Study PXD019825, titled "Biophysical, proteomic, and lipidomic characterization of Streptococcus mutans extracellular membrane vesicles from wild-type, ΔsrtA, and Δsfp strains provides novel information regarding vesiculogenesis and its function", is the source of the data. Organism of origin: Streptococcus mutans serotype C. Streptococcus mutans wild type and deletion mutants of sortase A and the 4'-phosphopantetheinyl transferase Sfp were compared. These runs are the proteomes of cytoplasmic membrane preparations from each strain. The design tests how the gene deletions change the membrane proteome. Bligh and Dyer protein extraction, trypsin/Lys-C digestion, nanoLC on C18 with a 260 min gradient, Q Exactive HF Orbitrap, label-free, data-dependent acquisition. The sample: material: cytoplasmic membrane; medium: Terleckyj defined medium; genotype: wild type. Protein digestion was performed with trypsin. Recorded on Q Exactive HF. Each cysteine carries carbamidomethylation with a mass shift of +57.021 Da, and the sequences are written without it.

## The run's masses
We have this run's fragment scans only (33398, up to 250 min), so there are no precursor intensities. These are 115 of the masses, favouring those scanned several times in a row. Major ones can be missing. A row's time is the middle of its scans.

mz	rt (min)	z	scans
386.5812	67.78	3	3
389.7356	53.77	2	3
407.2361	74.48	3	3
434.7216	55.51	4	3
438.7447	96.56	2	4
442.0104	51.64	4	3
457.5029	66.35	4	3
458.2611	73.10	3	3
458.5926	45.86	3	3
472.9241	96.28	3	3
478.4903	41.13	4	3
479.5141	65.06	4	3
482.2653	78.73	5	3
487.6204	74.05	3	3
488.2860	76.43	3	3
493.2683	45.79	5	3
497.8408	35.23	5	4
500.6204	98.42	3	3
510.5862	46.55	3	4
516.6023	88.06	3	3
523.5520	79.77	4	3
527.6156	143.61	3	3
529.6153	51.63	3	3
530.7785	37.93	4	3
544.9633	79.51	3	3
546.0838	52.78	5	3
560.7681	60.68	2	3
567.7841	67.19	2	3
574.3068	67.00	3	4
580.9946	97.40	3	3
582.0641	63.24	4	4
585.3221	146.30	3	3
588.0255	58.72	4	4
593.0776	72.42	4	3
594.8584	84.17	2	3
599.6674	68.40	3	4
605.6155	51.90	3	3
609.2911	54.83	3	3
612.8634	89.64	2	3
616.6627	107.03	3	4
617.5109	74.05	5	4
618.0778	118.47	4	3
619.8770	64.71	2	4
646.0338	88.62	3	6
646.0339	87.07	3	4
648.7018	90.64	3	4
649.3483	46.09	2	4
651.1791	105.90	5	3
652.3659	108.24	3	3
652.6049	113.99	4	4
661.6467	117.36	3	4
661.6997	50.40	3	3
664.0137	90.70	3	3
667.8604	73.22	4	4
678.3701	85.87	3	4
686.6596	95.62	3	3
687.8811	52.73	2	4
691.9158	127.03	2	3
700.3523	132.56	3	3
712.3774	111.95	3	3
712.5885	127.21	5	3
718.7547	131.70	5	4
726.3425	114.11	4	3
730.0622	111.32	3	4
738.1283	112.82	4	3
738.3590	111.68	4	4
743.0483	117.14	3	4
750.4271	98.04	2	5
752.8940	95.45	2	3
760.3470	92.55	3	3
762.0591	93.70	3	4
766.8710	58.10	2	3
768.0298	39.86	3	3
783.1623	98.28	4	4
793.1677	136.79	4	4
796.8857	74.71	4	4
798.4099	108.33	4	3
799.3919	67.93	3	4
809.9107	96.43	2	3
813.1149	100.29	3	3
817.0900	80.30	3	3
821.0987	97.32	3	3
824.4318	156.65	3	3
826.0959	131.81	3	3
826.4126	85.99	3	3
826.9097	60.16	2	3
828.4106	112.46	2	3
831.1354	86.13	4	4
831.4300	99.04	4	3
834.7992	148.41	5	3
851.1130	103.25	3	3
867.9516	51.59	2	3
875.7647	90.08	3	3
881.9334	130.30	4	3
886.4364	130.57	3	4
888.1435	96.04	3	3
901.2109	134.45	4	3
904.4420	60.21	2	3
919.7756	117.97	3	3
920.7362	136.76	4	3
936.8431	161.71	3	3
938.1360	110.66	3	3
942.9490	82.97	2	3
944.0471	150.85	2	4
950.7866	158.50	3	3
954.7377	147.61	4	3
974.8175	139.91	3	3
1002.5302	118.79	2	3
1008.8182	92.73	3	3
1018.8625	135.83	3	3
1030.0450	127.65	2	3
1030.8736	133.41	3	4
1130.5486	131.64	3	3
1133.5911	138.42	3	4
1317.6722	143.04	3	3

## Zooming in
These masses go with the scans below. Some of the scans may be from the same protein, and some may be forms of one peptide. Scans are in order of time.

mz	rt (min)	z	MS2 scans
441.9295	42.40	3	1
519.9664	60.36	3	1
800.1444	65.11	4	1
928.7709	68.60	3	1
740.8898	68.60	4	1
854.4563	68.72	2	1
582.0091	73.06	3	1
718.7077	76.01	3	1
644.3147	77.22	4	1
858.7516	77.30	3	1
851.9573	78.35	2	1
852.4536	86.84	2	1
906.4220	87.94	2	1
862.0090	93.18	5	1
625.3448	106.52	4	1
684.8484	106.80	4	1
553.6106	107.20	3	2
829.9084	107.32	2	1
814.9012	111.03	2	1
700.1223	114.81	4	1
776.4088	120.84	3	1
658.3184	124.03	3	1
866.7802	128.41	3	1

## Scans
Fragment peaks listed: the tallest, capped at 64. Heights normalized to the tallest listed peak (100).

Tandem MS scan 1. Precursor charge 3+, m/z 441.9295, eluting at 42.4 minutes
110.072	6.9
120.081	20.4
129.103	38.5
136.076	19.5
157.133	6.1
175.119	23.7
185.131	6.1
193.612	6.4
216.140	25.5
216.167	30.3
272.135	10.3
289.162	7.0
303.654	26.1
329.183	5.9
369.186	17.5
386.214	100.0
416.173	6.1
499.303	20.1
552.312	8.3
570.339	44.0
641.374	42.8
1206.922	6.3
Rank 1: AIKLAGGNPDVLR
ID confidence: tentative, 60%
Alternative assignments: -
Source protein: Urocanate reductase (urdA, Q8DW88), if the peptide is right
Fragment matches: y11^2 at 570.339; y1 at 175.119; b2 at 185.131; a2 at 157.133

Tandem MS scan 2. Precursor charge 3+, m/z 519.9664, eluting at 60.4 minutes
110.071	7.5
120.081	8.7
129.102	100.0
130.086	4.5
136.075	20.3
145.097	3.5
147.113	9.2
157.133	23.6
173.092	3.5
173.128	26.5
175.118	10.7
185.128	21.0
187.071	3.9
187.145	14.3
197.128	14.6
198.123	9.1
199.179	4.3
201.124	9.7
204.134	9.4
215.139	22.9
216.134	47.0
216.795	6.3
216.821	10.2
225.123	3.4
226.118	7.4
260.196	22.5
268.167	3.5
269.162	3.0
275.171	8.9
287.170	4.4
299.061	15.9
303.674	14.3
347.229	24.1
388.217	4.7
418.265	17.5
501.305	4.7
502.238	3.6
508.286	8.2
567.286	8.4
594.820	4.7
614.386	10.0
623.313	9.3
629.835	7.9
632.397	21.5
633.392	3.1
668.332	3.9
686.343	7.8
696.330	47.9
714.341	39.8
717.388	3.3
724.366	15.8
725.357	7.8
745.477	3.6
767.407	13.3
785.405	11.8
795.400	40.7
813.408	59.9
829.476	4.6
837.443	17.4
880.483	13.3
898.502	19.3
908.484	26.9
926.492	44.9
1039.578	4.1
Rank 1: EIERGEVLLTASKI
ID confidence: firm, 99%
Alternative assignments: -
Source protein: PTS system sucrose-specific EIIBCA component (treP, A0AAX1K134)
Fragment matches: b7 at 813.408; b6-H2O at 696.330; int(SK) at 216.134; b8 at 926.492; b7-H2O at 795.400; b6 at 714.341; b8-H2O at 908.484; y3 at 347.229; a2 at 215.139; y2 at 260.196; y6 at 632.397; a8 at 898.502; y4 at 418.265; y6-H2O at 614.386; y4-NH3^2 at 201.124; int(SK-H2O) at 198.123; b5-H2O at 567.286; a6 at 686.343; int(TASK) at 388.217; y5-H2O at 501.305; int(ASK) at 287.170; b9 at 1039.578; int(GE) at 187.071; y7 at 745.477; int(TA) at 173.092; int(TA-CO) at 145.097; b2-H2O at 225.123; int(ASK-H2O) at 269.162

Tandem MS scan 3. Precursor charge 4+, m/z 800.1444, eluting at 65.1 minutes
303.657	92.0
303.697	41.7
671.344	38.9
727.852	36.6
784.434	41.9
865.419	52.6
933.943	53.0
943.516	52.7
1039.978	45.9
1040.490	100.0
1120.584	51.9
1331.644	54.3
Rank 1: GTVRQEIFSTPDHQFEYSVSMTTRPQR
ID confidence: tentative, 60%
Alternative assignments: -
Source protein: Guanylate kinase (gmk, Q8DVK6), if the peptide is right
Fragment matches: b12 at 1331.644; y15^2 at 933.943; y14^2 at 865.419; y17^2 at 1039.978; b7 at 784.434; b6 at 671.344; y12^2 at 727.852

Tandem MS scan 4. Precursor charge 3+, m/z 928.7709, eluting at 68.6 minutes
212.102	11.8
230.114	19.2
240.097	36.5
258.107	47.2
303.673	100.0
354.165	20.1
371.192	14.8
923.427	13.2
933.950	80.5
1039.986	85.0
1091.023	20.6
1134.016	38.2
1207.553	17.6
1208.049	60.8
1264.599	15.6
Rank 1: QEIFSTPDHQFEYSVSMTTRPQR
ID confidence: tentative, 60%
Alternative assignments: -
Source protein: Guanylate kinase (gmk, Q8DVK6), if the peptide is right
Fragment matches: y17^2 at 1039.986; y15^2 at 933.950; b2 at 258.107; y19^2 at 1134.016; b2-H2O at 240.097; b3-NH3 at 354.165; a2 at 230.114; y20^2 at 1207.553; b3 at 371.192

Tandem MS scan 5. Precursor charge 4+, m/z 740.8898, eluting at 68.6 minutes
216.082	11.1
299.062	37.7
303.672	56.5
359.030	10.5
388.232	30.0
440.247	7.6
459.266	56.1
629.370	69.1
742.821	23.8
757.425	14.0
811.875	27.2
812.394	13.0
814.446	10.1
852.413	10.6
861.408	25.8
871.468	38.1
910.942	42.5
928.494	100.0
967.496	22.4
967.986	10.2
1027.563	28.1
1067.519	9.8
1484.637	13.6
Rank 1: APSALDKEDKTYSTDVVIVGGGGAGLAAAAR
ID confidence: good, 90%
Alternative assignments: -
Source protein: Urocanate reductase (urdA, Q8DW88)
Fragment matches: y12 at 928.494; y7 at 629.370; y5 at 459.266; b17^2 at 910.942; y11 at 871.468; y4 at 388.232; y13 at 1027.563; b15^2 at 811.875; b16^2 at 861.408; y9 at 757.425; b16-H2O^2 at 852.413; y10 at 814.446; b5 at 440.247

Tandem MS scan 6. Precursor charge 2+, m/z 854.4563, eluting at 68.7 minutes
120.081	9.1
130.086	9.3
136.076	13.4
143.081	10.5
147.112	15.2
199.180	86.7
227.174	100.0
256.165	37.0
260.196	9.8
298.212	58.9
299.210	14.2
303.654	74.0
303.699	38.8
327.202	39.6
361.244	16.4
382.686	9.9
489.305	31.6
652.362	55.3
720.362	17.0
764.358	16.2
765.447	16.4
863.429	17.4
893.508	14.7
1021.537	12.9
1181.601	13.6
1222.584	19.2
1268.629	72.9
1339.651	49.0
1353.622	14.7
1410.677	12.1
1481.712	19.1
Rank 1: ILAAASCQQLYQTLK
ID confidence: firm, 99%
Alternative assignments: -
Source protein: GNAT family N-acetyltransferase (IGS65_002065, A0AAX1K4A8)
Fragment matches: b2 at 227.174; a2 at 199.180; y10 at 1268.629; b3 at 298.212; y5 at 652.362; y11 at 1339.651; int(LAAA) at 327.202; int(LAA) at 256.165; y4 at 489.305; y3 at 361.244; y6 at 765.447; y1 at 147.112; y7 at 893.508; y9 at 1181.601; Y immonium at 136.076; y12 at 1410.677; int(AA) at 143.081; y2 at 260.196; y1-NH3 at 130.086

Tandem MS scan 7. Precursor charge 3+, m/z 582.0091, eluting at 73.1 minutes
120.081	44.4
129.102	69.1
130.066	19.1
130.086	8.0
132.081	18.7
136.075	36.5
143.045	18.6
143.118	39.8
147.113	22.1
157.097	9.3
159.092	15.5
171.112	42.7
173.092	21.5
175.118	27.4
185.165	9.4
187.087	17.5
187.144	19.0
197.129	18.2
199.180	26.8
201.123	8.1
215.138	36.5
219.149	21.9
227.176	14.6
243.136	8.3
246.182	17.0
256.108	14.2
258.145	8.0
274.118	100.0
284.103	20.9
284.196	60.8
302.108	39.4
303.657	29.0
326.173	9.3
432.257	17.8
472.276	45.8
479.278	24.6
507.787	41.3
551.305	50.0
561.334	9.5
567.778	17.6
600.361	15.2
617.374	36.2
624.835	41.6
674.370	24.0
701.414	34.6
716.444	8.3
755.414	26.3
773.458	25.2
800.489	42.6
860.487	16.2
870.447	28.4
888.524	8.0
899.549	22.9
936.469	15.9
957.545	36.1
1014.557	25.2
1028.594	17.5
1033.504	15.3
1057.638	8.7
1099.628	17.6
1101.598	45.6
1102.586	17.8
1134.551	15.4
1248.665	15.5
Rank 1: GLLIVFSGPSGVGKGTVR
ID confidence: firm, 99%
Alternative assignments: -
Source protein: Guanylate kinase (gmk, Q8DVK6)
Fragment matches: b3 at 284.196; y12^2 at 551.305; y12 at 1101.598; F immonium at 120.081; b2 at 171.112; y13^2 at 624.835; y11^2 at 507.787; a2 at 143.118; y6 at 617.374; y10 at 957.545; y1 at 175.118; y8 at 773.458; y11 at 1014.557; y10^2 at 479.278; y14^2 at 674.370; y4 at 432.257; y9 at 860.487; y13 at 1248.665; y7 at 716.444; int(GTV) at 258.145
Apparently also in the isolation window: DWEITAEVVTKPEVK, 3+, precursor 581.98. Ions: y1 at 147.113; y2 at 246.182; y4 at 472.276; y6 at 701.414; y7 at 800.489; y8 at 899.549; y9 at 1028.594; y10 at 1099.628

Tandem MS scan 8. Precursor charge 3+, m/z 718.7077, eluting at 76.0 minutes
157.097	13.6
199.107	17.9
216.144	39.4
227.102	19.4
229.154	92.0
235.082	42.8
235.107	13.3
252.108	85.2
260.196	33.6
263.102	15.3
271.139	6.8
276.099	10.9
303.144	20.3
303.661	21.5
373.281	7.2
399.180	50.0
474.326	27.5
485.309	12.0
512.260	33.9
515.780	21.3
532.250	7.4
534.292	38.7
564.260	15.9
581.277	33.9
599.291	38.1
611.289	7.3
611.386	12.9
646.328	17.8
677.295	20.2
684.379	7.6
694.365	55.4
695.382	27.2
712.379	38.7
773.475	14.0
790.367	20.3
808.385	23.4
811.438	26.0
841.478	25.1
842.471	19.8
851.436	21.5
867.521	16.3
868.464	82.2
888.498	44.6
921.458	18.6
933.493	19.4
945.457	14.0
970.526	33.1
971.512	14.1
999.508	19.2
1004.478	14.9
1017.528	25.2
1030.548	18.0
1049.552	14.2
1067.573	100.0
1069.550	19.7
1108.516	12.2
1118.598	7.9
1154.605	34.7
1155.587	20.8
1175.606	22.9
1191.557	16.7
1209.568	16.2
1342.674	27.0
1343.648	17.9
Rank 1: unidentified

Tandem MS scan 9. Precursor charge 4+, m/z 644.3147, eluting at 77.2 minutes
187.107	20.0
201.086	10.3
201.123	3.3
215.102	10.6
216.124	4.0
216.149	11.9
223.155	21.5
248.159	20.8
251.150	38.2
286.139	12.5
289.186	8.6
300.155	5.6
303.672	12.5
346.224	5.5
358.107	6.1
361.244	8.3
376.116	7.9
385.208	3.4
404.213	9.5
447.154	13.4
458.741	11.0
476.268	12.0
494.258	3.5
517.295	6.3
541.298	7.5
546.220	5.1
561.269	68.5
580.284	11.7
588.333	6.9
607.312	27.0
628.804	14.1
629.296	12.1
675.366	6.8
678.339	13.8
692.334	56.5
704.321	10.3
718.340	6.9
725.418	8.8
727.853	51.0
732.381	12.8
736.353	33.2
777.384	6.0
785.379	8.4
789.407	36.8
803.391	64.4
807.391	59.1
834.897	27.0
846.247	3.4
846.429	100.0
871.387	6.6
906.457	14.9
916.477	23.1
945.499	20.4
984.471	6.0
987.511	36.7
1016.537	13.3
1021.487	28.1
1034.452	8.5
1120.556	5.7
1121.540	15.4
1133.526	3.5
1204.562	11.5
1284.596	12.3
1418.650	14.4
Rank 1: HLLNERNEDYVAVDVAEMDITK
ID confidence: good, 90%
Alternative assignments: -
Source protein: dTDP-4-dehydrorhamnose reductase (rmlD, O33664)
Fragment matches: b9^2 at 561.269; y7 at 807.391; b11^2 at 692.334; b12^2 at 727.853; b2 at 251.150; y6 at 736.353; y9 at 1021.487; b5 at 607.312; b14^2 at 834.897; a2 at 223.155; y2 at 248.159; int(VD-CO) at 187.107; b9 at 1121.540; y8 at 906.457; int(AEMD) at 447.154; int(AVD) at 286.139; b10 at 1284.596; y4 at 476.268; int(VD) at 215.102; int(AE) at 201.086; y3 at 361.244; int(EMD) at 376.116; y6-H2O at 718.340; int(EMD-H2O) at 358.107; b17^2 at 984.471; b13^2 at 777.384; y10 at 1120.556; int(VAE) at 300.155; b3-H2O at 346.224; int(VAVD) at 385.208
Apparently also in the isolation window: DFKPDTVIAVGGGSALDAAK, 3+, precursor 644.67. Ions: y3 at 289.186; y4 at 404.213; y5 at 517.295; y6 at 588.333; y7 at 675.366; b6 at 704.321; y9 at 789.407; b7 at 803.391; y10 at 846.429; b8 at 916.477; y11 at 945.499; b9 at 987.511; y12 at 1016.537

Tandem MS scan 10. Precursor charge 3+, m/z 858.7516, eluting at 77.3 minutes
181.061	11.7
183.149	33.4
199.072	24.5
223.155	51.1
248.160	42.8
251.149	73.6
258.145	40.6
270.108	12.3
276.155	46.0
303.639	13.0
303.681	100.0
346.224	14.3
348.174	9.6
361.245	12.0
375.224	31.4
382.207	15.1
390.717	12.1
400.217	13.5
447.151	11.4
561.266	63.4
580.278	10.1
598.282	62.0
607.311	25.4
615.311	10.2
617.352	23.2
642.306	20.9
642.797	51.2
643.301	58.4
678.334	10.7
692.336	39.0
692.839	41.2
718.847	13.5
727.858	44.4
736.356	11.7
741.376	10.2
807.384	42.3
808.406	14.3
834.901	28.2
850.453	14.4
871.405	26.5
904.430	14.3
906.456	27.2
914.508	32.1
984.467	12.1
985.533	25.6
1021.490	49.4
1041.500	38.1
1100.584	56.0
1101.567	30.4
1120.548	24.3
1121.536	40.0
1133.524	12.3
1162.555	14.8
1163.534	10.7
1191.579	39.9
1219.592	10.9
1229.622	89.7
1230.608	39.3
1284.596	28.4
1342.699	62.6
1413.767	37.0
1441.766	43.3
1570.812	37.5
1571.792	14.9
Same neutral mass as scan 9, in a different charge state and at about the same time. Shared peaks include that scan's b17^2, y2, y3, y6, y7, y8, y9 and y10.
Rank 1: HLLNERNEDYVAVDVAEMDITK
ID confidence: firm, 99%
Alternative assignments: -
Source protein: dTDP-4-dehydrorhamnose reductase (rmlD, O33664)
Fragment matches: b2 at 251.149; b9^2 at 561.266; b10^2 iso1 at 643.301; b10^2 at 642.797; a2 at 223.155; y9 at 1021.490; b12^2 at 727.858; y2 at 248.160; y7 at 807.384; b11^2 iso1 at 692.839; b9 at 1121.536; y11 at 1191.579; b11^2 at 692.336; b18-NH3^2 at 1041.500; b10 at 1284.596; b14^2 at 834.901; y8 at 906.456; b5 at 607.311; y10 at 1120.548; b6^2 at 382.207; y20^2 at 1162.555; b3-H2O at 346.224; b12-H2O^2 at 718.847; b17^2 at 984.467; y3 at 361.245; y6 at 736.356; int(AEMD) at 447.151
Apparently also in the isolation window: RVLVMESVADELVEK, 2+, precursor 858.97. Ions: y2 at 276.155; y3 at 375.224; y5 at 617.352; b8 at 914.508; b11 at 1229.622; b12 at 1342.699; b13 at 1441.766; b14 at 1570.812

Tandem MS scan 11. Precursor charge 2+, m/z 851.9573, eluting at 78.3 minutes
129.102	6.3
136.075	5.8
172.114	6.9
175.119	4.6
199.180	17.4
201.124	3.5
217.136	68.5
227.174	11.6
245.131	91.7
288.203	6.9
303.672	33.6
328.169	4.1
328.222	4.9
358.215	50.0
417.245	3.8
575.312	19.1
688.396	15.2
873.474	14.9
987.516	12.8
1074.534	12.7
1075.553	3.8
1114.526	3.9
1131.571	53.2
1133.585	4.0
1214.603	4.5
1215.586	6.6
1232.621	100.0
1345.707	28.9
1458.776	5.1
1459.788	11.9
Rank 1: MILITGSNGQLGTELR
ID confidence: firm, 99%
Alternative assignments: -
Source protein: dTDP-4-dehydrorhamnose reductase (rmlD, O33664)
Fragment matches: y12 at 1232.621; b2 at 245.131; a2 at 217.136; y11 at 1131.571; b3 at 358.215; y13 at 1345.707; y5 at 575.312; int(IL-CO) at 199.180; y6 at 688.396; y8 at 873.474; y9 at 987.516; int(IL) at 227.174; y2 at 288.203; y12-NH3 at 1215.586; y14 at 1458.776; int(LIT) at 328.222; y1 at 175.119; y12-H2O at 1214.603; y3 at 417.245

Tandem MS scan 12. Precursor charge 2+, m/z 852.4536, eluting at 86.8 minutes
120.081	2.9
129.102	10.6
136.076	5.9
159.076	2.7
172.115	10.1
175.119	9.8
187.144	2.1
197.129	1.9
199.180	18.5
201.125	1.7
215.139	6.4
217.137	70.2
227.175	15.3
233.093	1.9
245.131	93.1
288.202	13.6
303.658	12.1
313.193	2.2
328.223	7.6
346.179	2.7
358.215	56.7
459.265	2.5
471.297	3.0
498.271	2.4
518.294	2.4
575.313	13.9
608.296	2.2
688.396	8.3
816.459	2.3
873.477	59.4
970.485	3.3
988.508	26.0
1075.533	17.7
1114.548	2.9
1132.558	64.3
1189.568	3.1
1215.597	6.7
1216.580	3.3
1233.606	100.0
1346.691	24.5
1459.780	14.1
Compared with scan 11, the neutral mass is about 0.99 Da heavier. Shared peaks include that scan's b2, b3, y1, y2, y5, y6 and y8. Moved by the same mass: that scan's y9 to 988.508, y11 to 1132.558, y12 to 1233.606, y13 to 1346.691, y14 to 1459.780.
Rank 1: MILITGSN[+0.9840]GQLGTELR
ID confidence: firm, 99%
Alternative assignments: -
Source protein: dTDP-4-dehydrorhamnose reductase (rmlD, O33664)
Fragment matches: y12 at 1233.606; b2 at 245.131; a2 at 217.137; y11 at 1132.558; y8 at 873.477; b3 at 358.215; y9 at 988.508; y13 at 1346.691; int(IL-CO) at 199.180; y10 at 1075.533; int(IL) at 227.175; y14 at 1459.780; y5 at 575.313; y2 at 288.202; y1 at 175.119; y6 at 688.396; int(LIT) at 328.223; y12-H2O at 1215.597; int(IT) at 215.139; y12-NH3 at 1216.580; y9-H2O at 970.485; b4 at 471.297; y11-H2O at 1114.548; int(TG) at 159.076; y4 at 518.294; y7 at 816.459; y12-H2O^2 at 608.296; int(IT-CO) at 187.144; int(IT-H2O) at 197.129

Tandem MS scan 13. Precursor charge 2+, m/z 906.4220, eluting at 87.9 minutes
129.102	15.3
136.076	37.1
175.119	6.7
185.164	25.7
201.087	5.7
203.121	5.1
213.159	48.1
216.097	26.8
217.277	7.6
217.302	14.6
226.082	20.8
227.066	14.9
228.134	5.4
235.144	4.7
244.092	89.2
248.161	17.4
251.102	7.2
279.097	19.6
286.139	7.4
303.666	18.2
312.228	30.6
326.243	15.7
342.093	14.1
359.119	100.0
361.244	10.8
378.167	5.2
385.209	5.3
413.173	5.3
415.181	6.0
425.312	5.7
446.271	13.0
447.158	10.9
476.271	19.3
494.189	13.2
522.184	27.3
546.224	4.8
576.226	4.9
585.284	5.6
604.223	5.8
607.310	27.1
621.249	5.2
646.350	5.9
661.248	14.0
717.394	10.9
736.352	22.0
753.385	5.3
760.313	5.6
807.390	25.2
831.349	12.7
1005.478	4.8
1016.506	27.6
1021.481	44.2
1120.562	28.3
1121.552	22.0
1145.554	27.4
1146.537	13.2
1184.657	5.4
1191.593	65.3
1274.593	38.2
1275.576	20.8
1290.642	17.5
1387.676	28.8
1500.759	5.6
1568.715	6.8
Compared with scan 9, this peptide measures about 762.40 Da lighter. Shared peaks include that scan's y2, y3, y4, y6, y7, y9 and y10. Moved by the same mass: that scan's b10 to 522.184 (b4 here).
Rank 1: NEDYVAVDVAEMDITK
ID confidence: firm, 99%
Alternative assignments: -
Source protein: dTDP-4-dehydrorhamnose reductase (rmlD, O33664)
Fragment matches: b3 at 359.119; b2 at 244.092; y11 at 1191.593; y9 at 1021.481; Y immonium at 136.076; y10 at 1120.562; b4 at 522.184; y5 at 607.310; a2 at 216.097; y7 at 807.390; y6 at 736.352; b2-H2O at 226.082; int(DY) at 279.097; y4 at 476.271; y2 at 248.161; y1-H2O at 129.102; b2-NH3 at 227.066; b3-NH3 at 342.093; a4 at 494.189; y3 at 361.244; int(AVD) at 286.139; int(DY-CO) at 251.102; int(DVAE) at 415.181; b5-NH3 at 604.223; int(AE) at 201.087; int(VAVD) at 385.209; int(DYV) at 378.167; b5 at 621.249

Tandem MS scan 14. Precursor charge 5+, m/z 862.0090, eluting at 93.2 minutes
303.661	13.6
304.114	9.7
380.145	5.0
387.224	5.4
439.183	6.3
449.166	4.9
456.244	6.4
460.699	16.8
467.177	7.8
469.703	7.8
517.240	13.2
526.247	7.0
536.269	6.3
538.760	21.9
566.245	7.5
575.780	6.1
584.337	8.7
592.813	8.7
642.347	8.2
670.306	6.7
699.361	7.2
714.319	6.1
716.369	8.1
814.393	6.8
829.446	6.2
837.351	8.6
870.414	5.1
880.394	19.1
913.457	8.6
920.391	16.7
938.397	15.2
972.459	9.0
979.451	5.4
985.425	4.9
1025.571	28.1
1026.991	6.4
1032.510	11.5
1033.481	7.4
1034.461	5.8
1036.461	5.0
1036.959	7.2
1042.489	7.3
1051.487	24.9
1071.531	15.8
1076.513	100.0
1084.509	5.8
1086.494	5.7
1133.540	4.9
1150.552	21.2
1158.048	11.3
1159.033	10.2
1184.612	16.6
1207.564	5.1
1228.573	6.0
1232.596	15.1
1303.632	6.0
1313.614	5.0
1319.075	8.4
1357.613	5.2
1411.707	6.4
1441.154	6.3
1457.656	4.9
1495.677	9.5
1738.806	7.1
Rank 1: ACEKYNATLVYISTDYVFDGEKPVGQEWEVDDKPDPK
ID confidence: firm, 99%
Alternative assignments: -
Source protein: dTDP-4-dehydrorhamnose reductase (rmlD, O33664)
Fragment matches: b9 at 1051.487; b10 at 1150.552; b8-H2O^2 at 460.699; b8-H2O at 920.391; b8 at 938.397; b9-H2O^2 at 517.240; y20^2 at 1158.048; int(STD) at 304.114; y5 at 584.337; y8 at 913.457; b7 at 837.351; int(STDY) at 467.177; b8^2 at 469.703; b9-H2O at 1033.481; y9 at 1042.489; y6 at 699.361; y15 at 1738.806; b9^2 at 526.247; y7 at 814.393; y11-H2O^2 at 670.306; y18^2 at 1026.991; y4 at 456.244; b10^2 at 575.780; y10 at 1228.573; b9-NH3 at 1034.461; y19^2 at 1084.509; y11 at 1357.613; y21^2 at 1207.564; int(TDY) at 380.145; b11 at 1313.614; int(FDGE) at 449.166; b10-NH3 at 1133.540
Apparently also in the isolation window: SGLVESGDNIVIVAGVPVGSGGTNTMR, 3+, precursor 862.78. Ions: y9 at 880.394; b10 at 972.459; y10 at 979.451; b11 at 1071.531; y11 at 1076.513; b12 at 1184.612; y13 at 1232.596; y14 at 1303.632

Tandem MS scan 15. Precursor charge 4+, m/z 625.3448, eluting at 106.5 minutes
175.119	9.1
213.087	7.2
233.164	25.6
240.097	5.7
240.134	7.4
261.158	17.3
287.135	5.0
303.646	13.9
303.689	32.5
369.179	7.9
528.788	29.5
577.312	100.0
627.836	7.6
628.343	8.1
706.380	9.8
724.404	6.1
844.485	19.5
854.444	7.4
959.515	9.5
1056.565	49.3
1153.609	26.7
Rank 1: QKVPDGVFIFLTPPDLAELKDR
ID confidence: good, 90%
Alternative assignments: -
Source protein: Guanylate kinase (gmk, Q8DVK6)
Fragment matches: y10^2 at 577.312; y9 at 1056.565; y9^2 at 528.788; y10 at 1153.609; int(FI-CO) at 233.164; y7 at 844.485; int(FI) at 261.158; b7-H2O at 706.380; y8 at 959.515; y1 at 175.119; y11^2 iso1 at 628.343; y11^2 at 627.836; b8-NH3 at 854.444; b2-NH3 at 240.134; int(PD) at 213.087; b7 at 724.404

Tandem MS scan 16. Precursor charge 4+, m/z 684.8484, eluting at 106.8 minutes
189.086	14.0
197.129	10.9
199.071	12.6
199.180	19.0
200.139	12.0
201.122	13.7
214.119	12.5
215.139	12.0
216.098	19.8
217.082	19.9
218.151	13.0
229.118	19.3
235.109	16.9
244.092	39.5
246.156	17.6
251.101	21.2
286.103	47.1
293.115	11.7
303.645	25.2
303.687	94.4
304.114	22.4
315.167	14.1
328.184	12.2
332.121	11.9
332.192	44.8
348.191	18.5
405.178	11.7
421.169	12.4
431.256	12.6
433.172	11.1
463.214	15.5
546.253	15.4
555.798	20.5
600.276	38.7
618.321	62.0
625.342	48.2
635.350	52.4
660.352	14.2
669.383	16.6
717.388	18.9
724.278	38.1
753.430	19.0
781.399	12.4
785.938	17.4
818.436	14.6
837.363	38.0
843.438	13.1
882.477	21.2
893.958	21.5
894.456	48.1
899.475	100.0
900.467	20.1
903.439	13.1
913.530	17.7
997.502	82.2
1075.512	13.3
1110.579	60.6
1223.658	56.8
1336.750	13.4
Rank 1: TSDYEQLLTDSFILIDEKGHVNAK
ID confidence: firm, 99%
Alternative assignments: -
Source protein: Cation transporter (IGS65_002415, A0AAX1K3P7)
Fragment matches: y9 at 997.502; y10 at 1110.579; y11 at 1223.658; y6 at 625.342; b3-H2O at 286.103; y3 at 332.192; b6 at 724.278; b7 at 837.363; b3 at 304.114; y16^2 at 893.958; y8 at 882.477; y10^2 at 555.798; int(TD) at 217.082; int(ID) at 229.118; y7 at 753.430; int(SFI) at 348.191; y14^2 at 785.938; int(SF) at 235.109; y3-NH3 at 315.167; b2 at 189.086; y2-NH3 at 201.122; y12 at 1336.750; y15^2 at 843.438; y2 at 218.151; y4 at 431.256; int(TD-H2O) at 199.071; int(VN) at 214.119; int(YEQ) at 421.169; y2-H2O at 200.139; int(LT) at 215.139; int(LT-H2O) at 197.129

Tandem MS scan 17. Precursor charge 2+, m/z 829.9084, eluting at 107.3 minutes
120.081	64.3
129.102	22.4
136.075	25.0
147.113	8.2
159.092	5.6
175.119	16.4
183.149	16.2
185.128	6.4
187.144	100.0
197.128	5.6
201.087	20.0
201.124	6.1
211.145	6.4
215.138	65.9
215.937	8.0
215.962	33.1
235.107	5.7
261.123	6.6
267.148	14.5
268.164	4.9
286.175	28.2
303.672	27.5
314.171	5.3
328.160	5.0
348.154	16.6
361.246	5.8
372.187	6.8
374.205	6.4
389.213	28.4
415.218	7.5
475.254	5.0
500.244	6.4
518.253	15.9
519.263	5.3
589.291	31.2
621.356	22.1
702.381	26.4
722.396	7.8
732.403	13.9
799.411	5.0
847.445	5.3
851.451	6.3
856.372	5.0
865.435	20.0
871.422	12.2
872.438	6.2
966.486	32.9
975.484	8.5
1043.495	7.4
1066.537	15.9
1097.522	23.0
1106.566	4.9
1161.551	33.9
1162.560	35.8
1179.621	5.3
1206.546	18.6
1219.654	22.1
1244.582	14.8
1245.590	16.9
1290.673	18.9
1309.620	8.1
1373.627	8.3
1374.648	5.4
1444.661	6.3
Rank 1: TLAEFMTYLAENQK
ID confidence: firm, 99%
Alternative assignments: -
Source protein: dTDP-4-dehydrorhamnose reductase (rmlD, O33664)
Fragment matches: a2 at 187.144; b2 at 215.138; F immonium at 120.081; y8 at 966.486; y5 at 589.291; y3 at 389.213; b3 at 286.175; y6 at 702.381; Y immonium at 136.075; y9 at 1097.522; y1-H2O at 129.102; y7 at 865.435; int(AE) at 201.087; y10 iso1 at 1245.590; int(AEF) at 348.154; y4 at 518.253; y10 at 1244.582; y11 at 1373.627; y1 at 147.113; b4 at 415.218; y3-NH3 at 372.187; int(LA) at 185.128; y4-H2O at 500.244; y12 at 1444.661; b2-H2O at 197.128; int(LAE) at 314.171; b3-H2O at 268.164

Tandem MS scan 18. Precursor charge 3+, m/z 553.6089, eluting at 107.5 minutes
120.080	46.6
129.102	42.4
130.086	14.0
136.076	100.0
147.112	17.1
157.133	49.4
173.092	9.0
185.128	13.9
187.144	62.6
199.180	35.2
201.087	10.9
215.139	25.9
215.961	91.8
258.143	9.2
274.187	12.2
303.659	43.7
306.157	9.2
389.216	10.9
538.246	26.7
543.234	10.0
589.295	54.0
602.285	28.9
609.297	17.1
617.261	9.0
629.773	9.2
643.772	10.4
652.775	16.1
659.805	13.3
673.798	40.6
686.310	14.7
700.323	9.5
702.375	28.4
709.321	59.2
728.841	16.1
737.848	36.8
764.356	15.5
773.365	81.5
Same neutral mass as scan 17, in a different charge state and at about the same time. The peaks in common include scan 17's b2, y1, y3, y5 and y6.
Rank 1: TLAEFMTYLAENQK
ID confidence: good, 90%
Alternative assignments: -
Source protein: dTDP-4-dehydrorhamnose reductase (rmlD, O33664)
Fragment matches: Y immonium at 136.076; a2 at 187.144; y5 at 589.295; F immonium at 120.080; y1-H2O at 129.102; y6 at 702.375; b2 at 215.139; y1 at 147.112; y1-NH3 at 130.086; y3 at 389.216; y2-NH3 at 258.143

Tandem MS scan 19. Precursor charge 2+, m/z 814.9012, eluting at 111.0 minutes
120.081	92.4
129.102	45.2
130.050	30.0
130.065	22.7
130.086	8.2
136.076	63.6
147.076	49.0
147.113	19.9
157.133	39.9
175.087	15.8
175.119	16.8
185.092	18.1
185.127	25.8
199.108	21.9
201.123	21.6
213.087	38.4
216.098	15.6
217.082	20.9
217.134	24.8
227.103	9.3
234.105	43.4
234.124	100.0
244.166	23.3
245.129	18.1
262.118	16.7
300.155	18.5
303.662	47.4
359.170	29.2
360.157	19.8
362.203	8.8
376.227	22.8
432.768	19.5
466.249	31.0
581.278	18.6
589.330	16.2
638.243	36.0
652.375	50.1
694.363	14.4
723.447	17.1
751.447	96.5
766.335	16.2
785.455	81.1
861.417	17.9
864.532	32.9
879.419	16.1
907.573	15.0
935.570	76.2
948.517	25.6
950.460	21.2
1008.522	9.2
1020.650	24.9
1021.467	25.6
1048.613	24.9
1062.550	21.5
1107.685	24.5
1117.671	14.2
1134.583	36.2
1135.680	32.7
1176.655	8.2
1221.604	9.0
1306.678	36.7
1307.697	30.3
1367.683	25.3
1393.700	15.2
Rank 1: NFPDFYDKLAALSQ
ID confidence: good, 90%
Alternative assignments: -
Source protein: Acyl-CoA thioesterase (IGS65_004130, A0AAX1K4R8)
Fragment matches: a2 at 234.124; F immonium at 120.081; Y immonium at 136.076; y1 at 147.076; y2 at 234.105; int(PDFYD) at 638.243; y1-NH3 at 130.050; b3 at 359.170; y12 at 1367.683; y2-NH3 at 217.082; int(FPD) at 360.157; b2 at 262.118; int(PDFYDK) at 766.335; y2-H2O at 216.098; y9 at 1008.522
Apparently also in the isolation window: REPVGLVLAISPFNYPVNLAGSK, 3+, precursor 814.46. Ions: y1 at 147.113; y4 at 362.203; y6 at 589.330; b6 at 652.375; b7 at 751.447; y8 at 785.455; b8 at 864.532; b9 at 935.570; y9 at 948.517; y10 at 1062.550; b11 at 1135.680; y12 at 1306.678; y13 at 1393.700

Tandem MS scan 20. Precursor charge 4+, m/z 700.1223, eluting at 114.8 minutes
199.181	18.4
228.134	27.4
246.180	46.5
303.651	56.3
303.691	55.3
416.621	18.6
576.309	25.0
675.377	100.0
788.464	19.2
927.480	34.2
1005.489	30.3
Rank 1: AKATGFVIPTWQEALQEFYKQDVK
ID confidence: tentative, 60%
Alternative assignments: -
Source protein: dTDP-4-dehydrorhamnose reductase (rmlD, O33664), if the peptide is right
Fragment matches: b7 at 675.377; y2 at 246.180; y7 at 927.480; y16^2 at 1005.489; b6 at 576.309; b8 at 788.464

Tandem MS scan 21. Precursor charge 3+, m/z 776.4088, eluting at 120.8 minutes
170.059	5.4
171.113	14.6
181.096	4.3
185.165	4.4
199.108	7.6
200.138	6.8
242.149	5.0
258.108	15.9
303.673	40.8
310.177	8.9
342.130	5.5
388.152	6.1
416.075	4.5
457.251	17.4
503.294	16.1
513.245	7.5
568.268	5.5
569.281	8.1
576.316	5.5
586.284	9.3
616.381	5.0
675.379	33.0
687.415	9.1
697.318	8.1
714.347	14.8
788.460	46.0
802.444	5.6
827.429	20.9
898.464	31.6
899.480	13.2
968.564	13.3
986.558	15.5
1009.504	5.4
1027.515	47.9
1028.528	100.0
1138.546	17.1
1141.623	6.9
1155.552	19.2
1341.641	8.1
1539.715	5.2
Rank 1: AKATGFVIPTWQEALQEFYK
ID confidence: firm, 99%
Alternative assignments: -
Source protein: dTDP-4-dehydrorhamnose reductase (rmlD, O33664)
Fragment matches: y8 at 1027.515; b8 at 788.460; b7 at 675.379; y7 at 898.464; y6 at 827.429; y9 at 1155.552; y3 at 457.251; y9-NH3 at 1138.546; int(QE) at 258.108; b10 at 986.558; y5 at 714.347; int(PT-CO) at 171.113; b10-H2O at 968.564; y4 at 586.284; y2 at 310.177; y9-H2O^2 at 569.281; y5-NH3 at 697.318; y10 at 1341.641; int(PT) at 199.108; int(PTWQ) at 513.245; b2 at 200.138; b6 at 576.316; y4-H2O at 568.268; b18^2 at 1009.504; int(LQ) at 242.149; int(PT-H2O) at 181.096

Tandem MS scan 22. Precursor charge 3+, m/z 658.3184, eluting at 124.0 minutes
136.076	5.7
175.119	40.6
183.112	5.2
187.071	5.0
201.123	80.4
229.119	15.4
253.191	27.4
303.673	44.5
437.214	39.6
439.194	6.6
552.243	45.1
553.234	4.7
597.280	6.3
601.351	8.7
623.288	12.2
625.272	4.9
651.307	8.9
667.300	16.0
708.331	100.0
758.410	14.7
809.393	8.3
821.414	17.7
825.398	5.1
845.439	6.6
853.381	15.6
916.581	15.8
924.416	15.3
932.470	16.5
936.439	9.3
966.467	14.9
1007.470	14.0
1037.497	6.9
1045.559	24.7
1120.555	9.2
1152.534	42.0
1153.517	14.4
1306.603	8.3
Rank 1: DLDSVHWLADIGVDFDR
ID confidence: firm, 99%
Alternative assignments: -
Source protein: Urocanate reductase (urdA, Q8DW88)
Fragment matches: y6 at 708.331; a2 at 201.123; y4 at 552.243; b10 at 1152.534; y1 at 175.119; y3 at 437.214; y7 at 821.414; b6 at 667.300; b7 at 853.381; b2 at 229.119; b8 at 966.467; y9 at 1007.470; y8 at 936.439; y10 at 1120.555; y5 at 651.307; b9 at 1037.497; int(DSVH) at 439.194; int(AD) at 187.071

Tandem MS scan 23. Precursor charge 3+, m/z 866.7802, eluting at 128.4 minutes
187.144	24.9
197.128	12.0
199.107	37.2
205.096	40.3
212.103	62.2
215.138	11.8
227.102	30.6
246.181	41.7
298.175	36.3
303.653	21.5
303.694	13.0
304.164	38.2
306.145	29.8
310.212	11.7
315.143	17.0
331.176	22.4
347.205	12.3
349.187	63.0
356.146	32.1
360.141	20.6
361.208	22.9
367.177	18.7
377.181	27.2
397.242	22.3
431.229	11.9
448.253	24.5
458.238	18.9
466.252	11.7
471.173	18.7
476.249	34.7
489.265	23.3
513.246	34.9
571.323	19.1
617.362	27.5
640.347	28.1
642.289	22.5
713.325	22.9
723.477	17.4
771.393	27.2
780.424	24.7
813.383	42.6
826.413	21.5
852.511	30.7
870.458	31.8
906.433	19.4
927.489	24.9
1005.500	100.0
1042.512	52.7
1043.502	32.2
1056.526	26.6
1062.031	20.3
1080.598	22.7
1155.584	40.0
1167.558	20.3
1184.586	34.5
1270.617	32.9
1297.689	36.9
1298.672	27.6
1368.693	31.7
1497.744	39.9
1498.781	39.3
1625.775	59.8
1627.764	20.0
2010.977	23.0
Rank 1: ATGFVIPTWQEALQEFYKQDVK
ID confidence: firm, 99%
Alternative assignments: -
Source protein: dTDP-4-dehydrorhamnose reductase (rmlD, O33664)
Fragment matches: y16^2 at 1005.500; a4 at 349.187; b3-H2O at 212.103; y2 at 246.181; y12 at 1497.744; int(GFV) at 304.164; y10 at 1297.689; int(PTWQ) at 513.246; b5 at 476.249; y9 at 1184.586; y11 at 1368.693; int(TGF) at 306.145; y10-H2O^2 at 640.347; y5 at 617.362; b4 at 377.181; y8 at 1056.526; y7 at 927.489; y6 at 780.424; a5 at 448.253; y4 at 489.265; y3 at 361.208; int(PTWQEA) at 713.325; int(PTWQE) at 642.289; y17^2 at 1062.031; y9-NH3 at 1167.558; b6-H2O at 571.323; b5-H2O at 458.238; int(VIP) at 310.212

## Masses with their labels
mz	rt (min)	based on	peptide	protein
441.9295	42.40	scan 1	AIKLAGGNPDVLR (uncertain)	urdA, if the peptide is right
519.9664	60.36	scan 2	EIERGEVLLTASKI	treP
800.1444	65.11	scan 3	GTVRQEIFSTPDHQFEYSVSMTTRPQR (uncertain)	gmk, if the peptide is right
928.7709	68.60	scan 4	QEIFSTPDHQFEYSVSMTTRPQR (uncertain)	gmk, if the peptide is right
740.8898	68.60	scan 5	APSALDKEDKTYSTDVVIVGGGGAGLAAAAR	urdA
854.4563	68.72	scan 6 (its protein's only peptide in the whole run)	ILAAASCQQLYQTLK	GNAT family N-acetyltransferase (A0AAX1K4A8) (rests on one peptide)
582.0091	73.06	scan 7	GLLIVFSGPSGVGKGTVR	gmk
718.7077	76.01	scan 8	unlabelled	-
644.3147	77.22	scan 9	HLLNERNEDYVAVDVAEMDITK	rmlD
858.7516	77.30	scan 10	HLLNERNEDYVAVDVAEMDITK	rmlD
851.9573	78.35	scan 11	MILITGSNGQLGTELR	rmlD
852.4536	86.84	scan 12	MILITGSN[+0.9840]GQLGTELR	rmlD
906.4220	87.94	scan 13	NEDYVAVDVAEMDITK	rmlD
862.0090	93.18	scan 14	ACEKYNATLVYISTDYVFDGEKPVGQEWEVDDKPDPK	rmlD
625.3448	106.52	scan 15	QKVPDGVFIFLTPPDLAELKDR	gmk
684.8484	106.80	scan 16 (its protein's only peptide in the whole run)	TSDYEQLLTDSFILIDEKGHVNAK	Cation transporter (A0AAX1K3P7) (rests on one peptide)
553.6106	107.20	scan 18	TLAEFMTYLAENQK	rmlD
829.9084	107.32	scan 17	TLAEFMTYLAENQK	rmlD
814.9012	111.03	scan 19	NFPDFYDKLAALSQ	Acyl-CoA thioesterase (A0AAX1K4R8)
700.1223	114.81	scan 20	AKATGFVIPTWQEALQEFYKQDVK (uncertain)	rmlD, if the peptide is right
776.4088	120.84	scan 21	AKATGFVIPTWQEALQEFYK	rmlD
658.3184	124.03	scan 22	DLDSVHWLADIGVDFDR	urdA
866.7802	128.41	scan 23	ATGFVIPTWQEALQEFYKQDVK	rmlD

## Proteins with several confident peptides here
- Scans 5 and 22: 2 peptides of Urocanate reductase (urdA, Q8DW88). These scans cover residues 288-318 and 442-458 of its 803 residues. Scan 1 may belong here too.
- Scans 7 and 15: 2 peptides of Guanylate kinase (gmk, Q8DVK6). These scans cover residues 5-22 and 113-134 of its 210 residues. Scans 3 and 4 may belong here too.
- Scans 9, 10, 11, 12, 13, 14, 17, 18, 21 and 23: 7 peptides of dTDP-4-dehydrorhamnose reductase (rmlD, O33664). These scans cover residues 1-38, 88-124, 190-203 and 260-283 of its 284 residues. Scan 20 may belong here too.